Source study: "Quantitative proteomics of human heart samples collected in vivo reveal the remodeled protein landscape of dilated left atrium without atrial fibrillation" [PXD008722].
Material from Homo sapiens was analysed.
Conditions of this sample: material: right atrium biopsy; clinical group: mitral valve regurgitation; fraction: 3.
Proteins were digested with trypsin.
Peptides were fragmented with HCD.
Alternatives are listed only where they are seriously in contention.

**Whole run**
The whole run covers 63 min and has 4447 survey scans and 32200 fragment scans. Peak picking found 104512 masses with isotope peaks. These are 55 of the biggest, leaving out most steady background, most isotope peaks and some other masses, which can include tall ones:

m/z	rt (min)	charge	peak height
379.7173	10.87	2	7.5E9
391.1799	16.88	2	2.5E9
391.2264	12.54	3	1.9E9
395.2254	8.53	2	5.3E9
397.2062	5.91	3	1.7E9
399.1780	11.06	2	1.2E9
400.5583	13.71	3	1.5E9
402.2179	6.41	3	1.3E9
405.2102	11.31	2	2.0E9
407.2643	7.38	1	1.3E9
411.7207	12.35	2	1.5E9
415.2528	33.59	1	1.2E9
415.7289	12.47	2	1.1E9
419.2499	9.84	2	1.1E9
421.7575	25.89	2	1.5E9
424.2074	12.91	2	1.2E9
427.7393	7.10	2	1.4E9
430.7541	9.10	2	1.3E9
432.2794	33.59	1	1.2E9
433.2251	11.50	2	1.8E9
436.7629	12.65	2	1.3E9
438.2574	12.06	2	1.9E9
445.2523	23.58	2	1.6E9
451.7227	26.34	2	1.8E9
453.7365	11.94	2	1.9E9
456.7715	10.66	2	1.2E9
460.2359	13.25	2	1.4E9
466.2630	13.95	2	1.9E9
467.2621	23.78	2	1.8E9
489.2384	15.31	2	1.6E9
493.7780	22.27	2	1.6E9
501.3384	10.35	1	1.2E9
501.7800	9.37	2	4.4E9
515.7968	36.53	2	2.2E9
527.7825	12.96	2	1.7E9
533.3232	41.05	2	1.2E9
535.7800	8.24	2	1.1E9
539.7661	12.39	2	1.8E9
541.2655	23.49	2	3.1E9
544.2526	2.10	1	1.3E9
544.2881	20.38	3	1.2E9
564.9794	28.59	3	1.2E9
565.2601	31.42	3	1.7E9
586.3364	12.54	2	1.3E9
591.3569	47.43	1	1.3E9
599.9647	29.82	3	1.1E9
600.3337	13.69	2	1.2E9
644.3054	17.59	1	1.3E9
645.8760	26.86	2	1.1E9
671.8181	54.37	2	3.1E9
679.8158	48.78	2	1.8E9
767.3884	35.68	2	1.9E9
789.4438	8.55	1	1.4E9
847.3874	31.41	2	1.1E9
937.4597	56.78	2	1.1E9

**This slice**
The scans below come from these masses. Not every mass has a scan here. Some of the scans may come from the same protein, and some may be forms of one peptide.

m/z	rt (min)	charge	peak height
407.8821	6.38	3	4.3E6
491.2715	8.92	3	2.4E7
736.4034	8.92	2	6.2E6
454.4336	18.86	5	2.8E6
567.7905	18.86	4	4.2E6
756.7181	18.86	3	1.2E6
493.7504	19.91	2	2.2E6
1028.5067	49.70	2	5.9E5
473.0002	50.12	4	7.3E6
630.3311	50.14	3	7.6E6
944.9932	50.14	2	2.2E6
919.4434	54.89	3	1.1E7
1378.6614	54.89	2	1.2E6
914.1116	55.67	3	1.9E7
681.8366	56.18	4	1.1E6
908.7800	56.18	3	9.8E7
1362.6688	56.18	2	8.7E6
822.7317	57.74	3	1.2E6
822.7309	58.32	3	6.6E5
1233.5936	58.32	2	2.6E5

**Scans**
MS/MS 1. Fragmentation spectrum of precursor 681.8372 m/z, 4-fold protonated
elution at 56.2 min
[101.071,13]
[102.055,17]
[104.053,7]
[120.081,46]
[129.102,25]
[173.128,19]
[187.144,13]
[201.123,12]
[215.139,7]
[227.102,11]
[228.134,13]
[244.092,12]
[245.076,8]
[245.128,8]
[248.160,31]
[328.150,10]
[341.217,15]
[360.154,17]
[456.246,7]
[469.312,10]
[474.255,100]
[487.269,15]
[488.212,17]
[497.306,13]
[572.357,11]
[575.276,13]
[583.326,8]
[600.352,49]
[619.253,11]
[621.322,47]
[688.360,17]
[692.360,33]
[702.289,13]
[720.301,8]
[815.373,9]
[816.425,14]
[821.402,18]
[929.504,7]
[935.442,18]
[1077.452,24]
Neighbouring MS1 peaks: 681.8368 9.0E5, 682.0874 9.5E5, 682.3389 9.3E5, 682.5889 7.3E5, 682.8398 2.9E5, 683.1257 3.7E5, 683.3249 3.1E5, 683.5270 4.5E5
Identified fragments: y2 +TK = 248.160; y4 +PE = 474.255; y5 +F = 621.322; y6 +A = 692.360; y7 +E = 821.402; y8 +N = 935.442; b4 = 487.269; b5 +I = 600.352; y1-18 = 129.102; y4-18 = 456.246; b5-17 = 583.326; a5 = 572.357; int TI-28 = 187.144; int TI = 215.139; int PE = 227.102; int NL = 228.134; int DQ = 244.092; int ED = 245.076; int PF = 245.128; int PET = 328.150; int NLI = 341.217; int PFD = 360.154; int KNLI = 469.312; int PFDQ = 488.212; int PFDQM = 619.253; int PFDQMT = 720.301; imm(Q) = 101.071; imm(E) = 102.055; imm(M) = 104.053; imm(F) = 120.081
Call: MKNLIPFDQMTIEDLNEAFPETK, probability 0.90
Source protein: ATP synthase peripheral stalk subunit d, mitochondrial (ATP5PD, O75947)

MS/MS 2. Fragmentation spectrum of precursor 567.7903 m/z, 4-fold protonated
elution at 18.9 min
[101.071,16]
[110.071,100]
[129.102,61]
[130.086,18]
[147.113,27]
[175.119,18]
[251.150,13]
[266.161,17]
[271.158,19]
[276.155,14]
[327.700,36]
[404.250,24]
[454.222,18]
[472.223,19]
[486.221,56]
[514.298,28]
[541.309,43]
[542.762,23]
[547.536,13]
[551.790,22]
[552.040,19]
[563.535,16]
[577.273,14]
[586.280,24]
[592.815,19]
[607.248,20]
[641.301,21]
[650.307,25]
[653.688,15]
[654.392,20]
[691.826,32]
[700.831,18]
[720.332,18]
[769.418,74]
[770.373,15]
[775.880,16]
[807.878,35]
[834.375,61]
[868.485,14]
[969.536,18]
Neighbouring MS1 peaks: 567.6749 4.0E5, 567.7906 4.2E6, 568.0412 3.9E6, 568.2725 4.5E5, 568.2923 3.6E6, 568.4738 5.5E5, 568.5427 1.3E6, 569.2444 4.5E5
Identified fragments: y1 +K = 147.113; y2 +E = 276.155; y3 +K = 404.250; y4 +H = 541.309; y4^2 = 271.158; y5 +I = 654.392; y5^2 = 327.700; y6 +D = 769.418; y7 +V = 868.485; y8 +T = 969.536; y10^2 +SQ = 592.815; b5 = 607.248; b6 +I = 720.332; b7 +N = 834.375; b8^2 +H = 486.221; b9^2 +I = 542.762; b10^2 +S = 586.280; b11^2 +Q = 650.307; b12^2 +T = 700.831; b14^2 +VD = 807.878; y1-18 = 129.102; y1-17 = 130.086; b7-64 = 770.373; b10-18^2 = 577.273; b11-18^2 = 641.301; b12-18^2 = 691.826; precursor-64^4 = 551.790; precursor-17^4 = 563.535; int HI = 251.150; int HK = 266.161; imm(Q) = 101.071; imm(H) = 110.071; precursor-64^4 iso1 = 552.040
Call: RM[Oxidation]ESSINHISQTVDIHKEK, probability 0.99
Source protein: Abl interactor 1 (ABI1, Q8IZP0) (or a close relative)

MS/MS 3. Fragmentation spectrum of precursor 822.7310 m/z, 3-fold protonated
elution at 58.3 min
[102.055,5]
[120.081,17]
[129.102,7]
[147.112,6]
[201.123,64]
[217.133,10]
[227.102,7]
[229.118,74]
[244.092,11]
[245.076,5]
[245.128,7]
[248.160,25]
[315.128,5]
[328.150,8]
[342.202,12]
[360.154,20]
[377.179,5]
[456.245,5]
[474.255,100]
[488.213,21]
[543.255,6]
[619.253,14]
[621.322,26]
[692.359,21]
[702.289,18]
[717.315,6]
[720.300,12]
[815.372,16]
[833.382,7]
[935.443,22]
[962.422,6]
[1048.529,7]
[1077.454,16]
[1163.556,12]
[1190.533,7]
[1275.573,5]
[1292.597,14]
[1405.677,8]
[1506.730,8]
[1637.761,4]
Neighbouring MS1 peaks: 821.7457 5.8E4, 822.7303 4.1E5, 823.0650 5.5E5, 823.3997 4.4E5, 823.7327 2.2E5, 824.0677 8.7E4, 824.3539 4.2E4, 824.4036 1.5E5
Against scan 1, the neutral mass is about 258.15 Da lighter. Recurring here: scan 1's y2, y4, y5, y6 and y8. Moved by the same mass: scan 1's b4 to 229.118 (b2 here), b5 to 342.202 (b3 here).
Identified fragments: y1 +K = 147.112; y2 +T = 248.160; y4 +PE = 474.255; y5 +F = 621.322; y6 +A = 692.359; y8 +NE = 935.443; y9 +L = 1048.529; y10 +D = 1163.556; y11 +E = 1292.597; y12 +I = 1405.677; y13 +T = 1506.730; y14 +M = 1637.761; b2 +N[Deamidated]L = 229.118; b3 +I = 342.202; y1-18 = 129.102; y4-18 = 456.245; y11-17 = 1275.573; a2 = 201.123; int PF-28 = 217.133; int PE = 227.102; int DQ = 244.092; int ED = 245.076; int PF = 245.128; int NEA = 315.128; int PET = 328.150; int PFD = 360.154; int PFDQ = 488.213; int PFDQM = 619.253; int PFDQMT = 720.300; imm(E) = 102.055; imm(F) = 120.081
Call: N[Deamidated]LIPFDQMTIEDLNEAFPETK, probability 0.95
Source protein: ATP synthase peripheral stalk subunit d, mitochondrial (ATP5PD, O75947)

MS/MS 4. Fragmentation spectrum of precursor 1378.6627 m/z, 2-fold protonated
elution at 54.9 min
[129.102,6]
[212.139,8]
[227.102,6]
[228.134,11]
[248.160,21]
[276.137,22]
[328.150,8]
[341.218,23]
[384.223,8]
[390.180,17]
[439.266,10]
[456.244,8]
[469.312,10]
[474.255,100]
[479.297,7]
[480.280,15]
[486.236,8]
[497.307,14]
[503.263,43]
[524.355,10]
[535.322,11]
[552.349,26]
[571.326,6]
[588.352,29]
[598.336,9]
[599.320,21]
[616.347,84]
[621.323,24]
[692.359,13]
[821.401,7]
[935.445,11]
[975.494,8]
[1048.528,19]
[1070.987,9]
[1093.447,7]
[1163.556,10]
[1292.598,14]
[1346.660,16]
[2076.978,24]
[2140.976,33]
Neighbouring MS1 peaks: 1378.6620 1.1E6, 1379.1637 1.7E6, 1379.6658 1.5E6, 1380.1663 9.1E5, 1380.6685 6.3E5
Against scan 1, this peptide measures about 31.99 Da heavier. Shared peaks include that scan's y2, y4, y5, y6, y7 and y8.
Identified fragments: y2 +TK = 248.160; y4 +PE = 474.255; y5 +F = 621.323; y6 +A = 692.359; y7 +E = 821.401; y8 +N = 935.445; y9 +L = 1048.528; y10 +D = 1163.556; y11 +E = 1292.598; y18 = 2140.976; y18^2 = 1070.987; b2 +M[Oxidation]K = 276.137; b3 +N = 390.180; b4 +L = 503.263; b5 +I = 616.347; b8 +PFD = 975.494; y1-18 = 129.102; y4-18 = 456.244; y18-64 = 2076.978; b2-64 = 212.139; b4-64 = 439.266; b4-17 = 486.236; b5-64 = 552.349; b5-18 = 598.336; b5-17 = 599.320; a5 = 588.352; precursor-64^2 = 1346.660; int PE = 227.102; int NL = 228.134; int PET = 328.150; int NLI = 341.218; int KNLI = 469.312
Call: M[Oxidation]KNLIPFDQM[Oxidation]TIEDLNEAFPETK, probability 0.99
Source protein: ATP synthase peripheral stalk subunit d, mitochondrial (ATP5PD, O75947)

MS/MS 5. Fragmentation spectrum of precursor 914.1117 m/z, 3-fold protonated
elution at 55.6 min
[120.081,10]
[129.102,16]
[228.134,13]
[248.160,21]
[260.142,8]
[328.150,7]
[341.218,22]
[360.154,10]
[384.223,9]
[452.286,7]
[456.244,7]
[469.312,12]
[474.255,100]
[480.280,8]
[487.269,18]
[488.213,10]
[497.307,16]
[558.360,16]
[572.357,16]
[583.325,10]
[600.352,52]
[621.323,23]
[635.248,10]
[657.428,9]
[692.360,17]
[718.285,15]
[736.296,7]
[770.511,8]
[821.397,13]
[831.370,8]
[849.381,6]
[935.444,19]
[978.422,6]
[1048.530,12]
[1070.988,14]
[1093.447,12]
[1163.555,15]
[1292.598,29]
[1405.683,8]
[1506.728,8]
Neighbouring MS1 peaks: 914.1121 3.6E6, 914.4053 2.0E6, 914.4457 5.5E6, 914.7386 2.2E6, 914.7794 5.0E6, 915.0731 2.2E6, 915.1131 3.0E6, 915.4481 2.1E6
Against scan 4, this peptide measures about 16.00 Da lighter. Shared peaks include scan 4's y5, y6, y7, y8, y9, y10, y11 and y18^2. Moved by the same mass: scan 4's b2 to 260.142, b4 to 487.269, b5 to 600.352.
Identified fragments: y2 +TK = 248.160; y4 +PE = 474.255; y5 +F = 621.323; y6 +A = 692.360; y7 +E = 821.397; y8 +N = 935.444; y9 +L = 1048.530; y10 +D = 1163.555; y11 +E = 1292.598; y12 +I = 1405.683; y13 +T = 1506.728; y18^2 = 1070.988; b2 +MK = 260.142; b4 +NL = 487.269; b5 +I = 600.352; y1-18 = 129.102; y4-18 = 456.244; b5-17 = 583.325; a5 = 572.357; int NL = 228.134; int PET = 328.150; int NLI = 341.218; int PFD = 360.154; int KNLI = 469.312; int PFDQ = 488.213; int PFDQM[Oxidation] = 635.248; int PFDQM[Oxidation]T = 736.296; imm(F) = 120.081
Call: MKNLIPFDQM[Oxidation]TIEDLNEAFPETK, probability 0.99
Source protein: ATP synthase peripheral stalk subunit d, mitochondrial (ATP5PD, O75947)

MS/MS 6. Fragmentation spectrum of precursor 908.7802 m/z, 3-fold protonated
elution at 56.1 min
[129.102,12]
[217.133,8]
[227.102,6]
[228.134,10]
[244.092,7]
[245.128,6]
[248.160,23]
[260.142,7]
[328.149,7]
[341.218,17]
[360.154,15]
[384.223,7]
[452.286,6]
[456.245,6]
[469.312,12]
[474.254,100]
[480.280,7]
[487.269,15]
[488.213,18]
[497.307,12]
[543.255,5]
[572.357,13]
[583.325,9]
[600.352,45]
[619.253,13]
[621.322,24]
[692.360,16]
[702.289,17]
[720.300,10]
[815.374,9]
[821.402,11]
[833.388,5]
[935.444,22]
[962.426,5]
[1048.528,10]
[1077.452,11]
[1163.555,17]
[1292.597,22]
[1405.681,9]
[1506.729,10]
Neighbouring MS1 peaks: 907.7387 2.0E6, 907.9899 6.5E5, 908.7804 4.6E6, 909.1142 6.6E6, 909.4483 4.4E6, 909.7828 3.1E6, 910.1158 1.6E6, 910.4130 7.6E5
The same neutral mass as scan 1, in a different charge state and at about the same time. The peaks in common include that scan's b4, b5, y2, y4, y5, y6, y7 and y8.
Identified fragments: y2 +TK = 248.160; y4 +PE = 474.254; y5 +F = 621.322; y6 +A = 692.360; y7 +E = 821.402; y8 +N = 935.444; y9 +L = 1048.528; y10 +D = 1163.555; y11 +E = 1292.597; y12 +I = 1405.681; y13 +T = 1506.729; b2 +MK = 260.142; b4 +NL = 487.269; b5 +I = 600.352; y1-18 = 129.102; y4-18 = 456.245; b5-17 = 583.325; a5 = 572.357; int PF-28 = 217.133; int PE = 227.102; int NL = 228.134; int DQ = 244.092; int PF = 245.128; int PET = 328.149; int NLI = 341.218; int PFD = 360.154; int KNLI = 469.312; int PFDQ = 488.213; int PFDQM = 619.253; int PFDQMT = 720.300
Call: MKNLIPFDQMTIEDLNEAFPETK, probability 0.99
Source protein: ATP synthase peripheral stalk subunit d, mitochondrial (ATP5PD, O75947)

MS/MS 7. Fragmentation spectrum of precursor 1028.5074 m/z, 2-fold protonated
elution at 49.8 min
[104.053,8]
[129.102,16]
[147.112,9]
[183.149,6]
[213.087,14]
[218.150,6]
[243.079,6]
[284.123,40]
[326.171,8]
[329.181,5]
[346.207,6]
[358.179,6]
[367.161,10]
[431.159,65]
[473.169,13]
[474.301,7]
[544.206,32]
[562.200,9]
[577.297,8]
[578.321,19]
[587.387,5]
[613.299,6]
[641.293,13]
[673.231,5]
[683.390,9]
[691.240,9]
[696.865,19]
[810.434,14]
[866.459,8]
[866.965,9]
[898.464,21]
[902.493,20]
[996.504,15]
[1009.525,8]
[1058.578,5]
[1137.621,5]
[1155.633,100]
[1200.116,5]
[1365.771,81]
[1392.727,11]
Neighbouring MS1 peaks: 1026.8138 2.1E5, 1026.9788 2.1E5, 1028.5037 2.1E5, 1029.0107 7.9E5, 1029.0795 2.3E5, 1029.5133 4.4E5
Identified fragments: y1 +K = 147.112; y2 +A = 218.150; y3 +Q = 346.207; y4 +K = 474.301; y5 +L = 587.387; y8 +GEE = 902.493; y10 +GV = 1058.578; y11 +P = 1155.633; y11^2 = 578.321; y13 +PL = 1365.771; y13^2 = 683.390; y17^2 = 898.464; b4 = 473.169; b5 +A = 544.206; b6 +M[Oxidation] = 691.240; y1-18 = 129.102; y3-17 = 329.181; y11-18 = 1137.621; y17-64^2 = 866.459; b2-18 = 243.079; b6-18 = 673.231; precursor-64^2 = 996.504; int PD = 213.087; int PDA = 284.123; int M[Oxidation]PL = 358.179; int PDAM[Oxidation] = 431.159; int PDAM[Oxidation]PL = 641.293; imm(M) = 104.053; y17-64^2 iso1 = 866.965
Call: [Acetyl]-SMPDAM[Oxidation]PLPGVGEELKQAK, probability 0.99
Source protein: S-adenosylhomocysteine hydrolase-like protein 1 (AHCYL1, O43865)

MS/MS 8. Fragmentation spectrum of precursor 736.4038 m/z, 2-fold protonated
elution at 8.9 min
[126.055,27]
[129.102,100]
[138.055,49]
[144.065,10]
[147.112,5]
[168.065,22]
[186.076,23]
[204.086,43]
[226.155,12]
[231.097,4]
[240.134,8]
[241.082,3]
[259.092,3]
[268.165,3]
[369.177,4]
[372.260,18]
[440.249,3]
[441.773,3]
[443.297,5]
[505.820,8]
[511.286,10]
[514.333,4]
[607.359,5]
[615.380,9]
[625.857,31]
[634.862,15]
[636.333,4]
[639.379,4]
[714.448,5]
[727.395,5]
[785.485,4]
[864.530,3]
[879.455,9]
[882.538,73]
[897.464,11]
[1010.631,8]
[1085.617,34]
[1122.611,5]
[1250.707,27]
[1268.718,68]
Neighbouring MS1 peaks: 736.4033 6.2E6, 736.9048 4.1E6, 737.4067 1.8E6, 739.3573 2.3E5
Identified fragments: y1 +K = 147.112; y3 +PK = 372.260; y4 +A = 443.297; y5 +A = 514.333; y6 +T = 615.380; y7 +V = 714.448; y8 +A = 785.485; y9 +P = 882.538; y9^2 = 441.773; y10 +K = 1010.631; y10^2 = 505.820; b2 +EE = 259.092; b9 = 897.464; b11 +PK = 1122.611; y1-18 = 129.102; y9-18 = 864.530; b2-18 = 241.082; b3-18 = 369.177; b6-18 = 636.333; b9-18 = 879.455; a2 = 231.097; oxonium HexNAc fragment = 138.055; oxonium HexNAc fragment = 144.065; oxonium HexNAc-2H2O = 168.065; oxonium HexNAc-H2O = 186.076; oxonium HexNAc = 204.086; Y0^2 = 634.862; Y0 = 1268.718; int KP = 226.155; int AAP = 240.134; int PAV = 268.165; int PAVTA = 440.249; int PAVTAA = 511.286
Call: EEKPAVT[Glycan:O-HexNAc1]AAPKK, probability 0.90
Source protein: Alpha-crystallin B chain (CRYAB, P02511)

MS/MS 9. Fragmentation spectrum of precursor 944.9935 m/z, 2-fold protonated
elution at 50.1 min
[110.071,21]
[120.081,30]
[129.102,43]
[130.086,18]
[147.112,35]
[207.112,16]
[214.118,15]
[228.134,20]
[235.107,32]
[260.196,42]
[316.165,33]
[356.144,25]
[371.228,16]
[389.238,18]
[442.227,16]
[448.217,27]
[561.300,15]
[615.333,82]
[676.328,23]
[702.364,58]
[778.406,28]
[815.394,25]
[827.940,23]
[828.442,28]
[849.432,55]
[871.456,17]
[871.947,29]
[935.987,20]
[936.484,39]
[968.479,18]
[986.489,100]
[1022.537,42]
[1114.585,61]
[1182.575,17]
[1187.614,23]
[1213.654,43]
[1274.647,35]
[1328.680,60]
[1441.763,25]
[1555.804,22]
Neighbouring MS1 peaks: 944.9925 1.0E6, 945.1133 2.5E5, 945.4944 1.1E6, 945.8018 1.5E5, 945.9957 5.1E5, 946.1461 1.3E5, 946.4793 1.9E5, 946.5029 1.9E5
Identified fragments: y1 +K = 147.112; y2 +L = 260.196; y3 +E = 389.238; y5 +PE = 615.333; y6 +S = 702.364; y7 +F = 849.432; y8 +H = 986.489; y9 +K = 1114.585; y10 +V = 1213.654; y11 +D = 1328.680; y12 +L = 1441.763; y13 +N = 1555.804; y13^2 = 778.406; y14^2 +V = 827.940; y15^2 +S = 871.456; b2 +FS = 235.107; b4 +VN = 448.217; b5 +L = 561.300; b6 +D = 676.328; b10 = 1187.614; b11 +S = 1274.647; b14^2 +PEE = 815.394; y1-18 = 129.102; y1-17 = 130.086; y3-18 = 371.228; y8-18 = 968.479; b3-18 = 316.165; b9-18 = 1022.537; a2 = 207.112; precursor-18^2 = 935.987; precursor-17^2 = 936.484; int VN = 214.118; int NL = 228.134; int PEE = 356.144; int VNLD = 442.227; imm(H) = 110.071; imm(F) = 120.081; y14^2 iso1 = 828.442
Call: FSVNLDVKHFSPEELK, probability 0.99
Source protein: Alpha-crystallin B chain (CRYAB, P02511)

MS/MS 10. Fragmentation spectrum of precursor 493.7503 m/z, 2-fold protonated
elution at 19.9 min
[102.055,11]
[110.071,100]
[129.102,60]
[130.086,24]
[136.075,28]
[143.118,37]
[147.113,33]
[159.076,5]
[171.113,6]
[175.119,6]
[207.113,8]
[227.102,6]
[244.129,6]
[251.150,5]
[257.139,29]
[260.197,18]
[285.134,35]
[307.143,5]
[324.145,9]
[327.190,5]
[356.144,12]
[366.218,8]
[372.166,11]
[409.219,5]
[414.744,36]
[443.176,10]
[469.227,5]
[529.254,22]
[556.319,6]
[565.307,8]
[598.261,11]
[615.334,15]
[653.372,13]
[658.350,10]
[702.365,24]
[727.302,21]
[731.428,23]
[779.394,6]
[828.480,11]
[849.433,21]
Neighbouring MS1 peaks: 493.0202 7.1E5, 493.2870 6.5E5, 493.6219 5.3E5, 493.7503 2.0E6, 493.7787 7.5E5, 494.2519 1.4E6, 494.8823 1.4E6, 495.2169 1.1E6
Compared with scan 9, this peptide measures about 902.49 Da lighter. Recurring here: scan 9's y1, y2, y5, y6 and y7. Shifted by that mass: scan 9's b10 to 285.134 (b2 here), b11 to 372.166 (b3 here).
Identified fragments: y1 +K = 147.113; y2 +L = 260.197; y5 +PEE = 615.334; y6 +S = 702.365; y7 +F = 849.433; b2 +HF = 285.134; b3 +S = 372.166; b5 +PE = 598.261; b6 +E = 727.302; y1-18 = 129.102; y1-17 = 130.086; a2 = 257.139; int PE = 227.102; int PEE = 356.144; int SPEE = 443.176; int PEEL = 469.227; imm(E) = 102.055; imm(H) = 110.071
Call: HFSPEELK, probability 0.99
Source protein: Alpha-crystallin B chain (CRYAB, P02511)

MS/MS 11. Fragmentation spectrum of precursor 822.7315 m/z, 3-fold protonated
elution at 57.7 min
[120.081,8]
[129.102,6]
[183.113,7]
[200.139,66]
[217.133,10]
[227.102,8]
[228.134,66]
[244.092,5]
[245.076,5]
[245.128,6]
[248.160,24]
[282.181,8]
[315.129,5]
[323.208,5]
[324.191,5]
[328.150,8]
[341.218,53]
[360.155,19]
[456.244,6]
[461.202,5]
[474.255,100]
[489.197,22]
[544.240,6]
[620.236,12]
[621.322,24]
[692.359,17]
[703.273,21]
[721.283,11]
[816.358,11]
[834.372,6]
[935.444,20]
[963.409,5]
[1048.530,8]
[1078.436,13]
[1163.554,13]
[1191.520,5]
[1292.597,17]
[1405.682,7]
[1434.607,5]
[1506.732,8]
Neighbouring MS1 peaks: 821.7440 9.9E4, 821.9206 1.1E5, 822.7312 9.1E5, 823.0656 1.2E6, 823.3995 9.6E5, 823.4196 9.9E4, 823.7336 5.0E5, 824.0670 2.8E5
Identified fragments: y2 +TK = 248.160; y4 +PE = 474.255; y5 +F = 621.322; y6 +A = 692.359; y8 +NE = 935.444; y9 +L = 1048.530; y10 +D = 1163.554; y11 +E = 1292.597; y12 +I = 1405.682; y13 +T = 1506.732; b2 +NL = 228.134; b3 +I = 341.218; y1-18 = 129.102; y4-18 = 456.244; b3-18 = 323.208; b3-17 = 324.191; a2 = 200.139; int PF-28 = 217.133; int PE = 227.102; int DQ = 244.092; int ED = 245.076; int PF = 245.128; int NEA = 315.129; int PET = 328.150; int PFD = 360.155; imm(F) = 120.081
Call: NLIPFDQMTIEDLNEAFPETK isolated at M+1, probability 0.60 or NLIPFDQ[Deamidated]MTIEDLNEAFPETK, probability 0.25
A deamidated peptide is hard to tell from a heavier isotope of the unmodified one.
Source protein: ATP synthase peripheral stalk subunit d, mitochondrial (ATP5PD, O75947)

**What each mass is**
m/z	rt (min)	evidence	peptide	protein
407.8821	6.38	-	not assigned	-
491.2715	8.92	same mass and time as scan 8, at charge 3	EEKPAVT[Glycan:O-HexNAc1]AAPKK	CRYAB
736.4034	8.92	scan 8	EEKPAVT[Glycan:O-HexNAc1]AAPKK	CRYAB
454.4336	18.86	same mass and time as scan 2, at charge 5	RM[Oxidation]ESSINHISQTVDIHKEK	ABI1 (or a close relative)
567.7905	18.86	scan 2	RM[Oxidation]ESSINHISQTVDIHKEK	ABI1 (or a close relative)
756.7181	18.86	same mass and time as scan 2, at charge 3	RM[Oxidation]ESSINHISQTVDIHKEK	ABI1 (or a close relative)
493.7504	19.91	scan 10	HFSPEELK	CRYAB
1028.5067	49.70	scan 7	[Acetyl]-SMPDAM[Oxidation]PLPGVGEELKQAK	AHCYL1
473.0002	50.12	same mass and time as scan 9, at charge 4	FSVNLDVKHFSPEELK	CRYAB
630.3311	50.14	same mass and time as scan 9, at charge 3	FSVNLDVKHFSPEELK	CRYAB
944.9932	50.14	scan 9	FSVNLDVKHFSPEELK	CRYAB
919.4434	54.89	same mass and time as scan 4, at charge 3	M[Oxidation]KNLIPFDQM[Oxidation]TIEDLNEAFPETK	ATP5PD
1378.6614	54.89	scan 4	M[Oxidation]KNLIPFDQM[Oxidation]TIEDLNEAFPETK	ATP5PD
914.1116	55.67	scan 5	MKNLIPFDQM[Oxidation]TIEDLNEAFPETK	ATP5PD
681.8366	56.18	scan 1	MKNLIPFDQMTIEDLNEAFPETK	ATP5PD
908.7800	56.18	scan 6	MKNLIPFDQMTIEDLNEAFPETK	ATP5PD
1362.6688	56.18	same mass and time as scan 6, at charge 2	MKNLIPFDQMTIEDLNEAFPETK	ATP5PD
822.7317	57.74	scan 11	NLIPFDQMTIEDLNEAFPETK isolated at M+1 (uncertain)	ATP5PD
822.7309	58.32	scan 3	N[Deamidated]LIPFDQMTIEDLNEAFPETK	ATP5PD
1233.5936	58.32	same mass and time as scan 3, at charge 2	N[Deamidated]LIPFDQMTIEDLNEAFPETK	ATP5PD

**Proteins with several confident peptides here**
- Scans 1, 3, 4, 5, 6 and 11: 2 peptides of ATP synthase peripheral stalk subunit d, mitochondrial (ATP5PD, O75947). These scans cover residues 122-144 of its 161 residues.
- Scans 8, 9 and 10: 3 peptides of Alpha-crystallin B chain (CRYAB, P02511). These scans cover residues 75-90 and 164-175 of its 175 residues.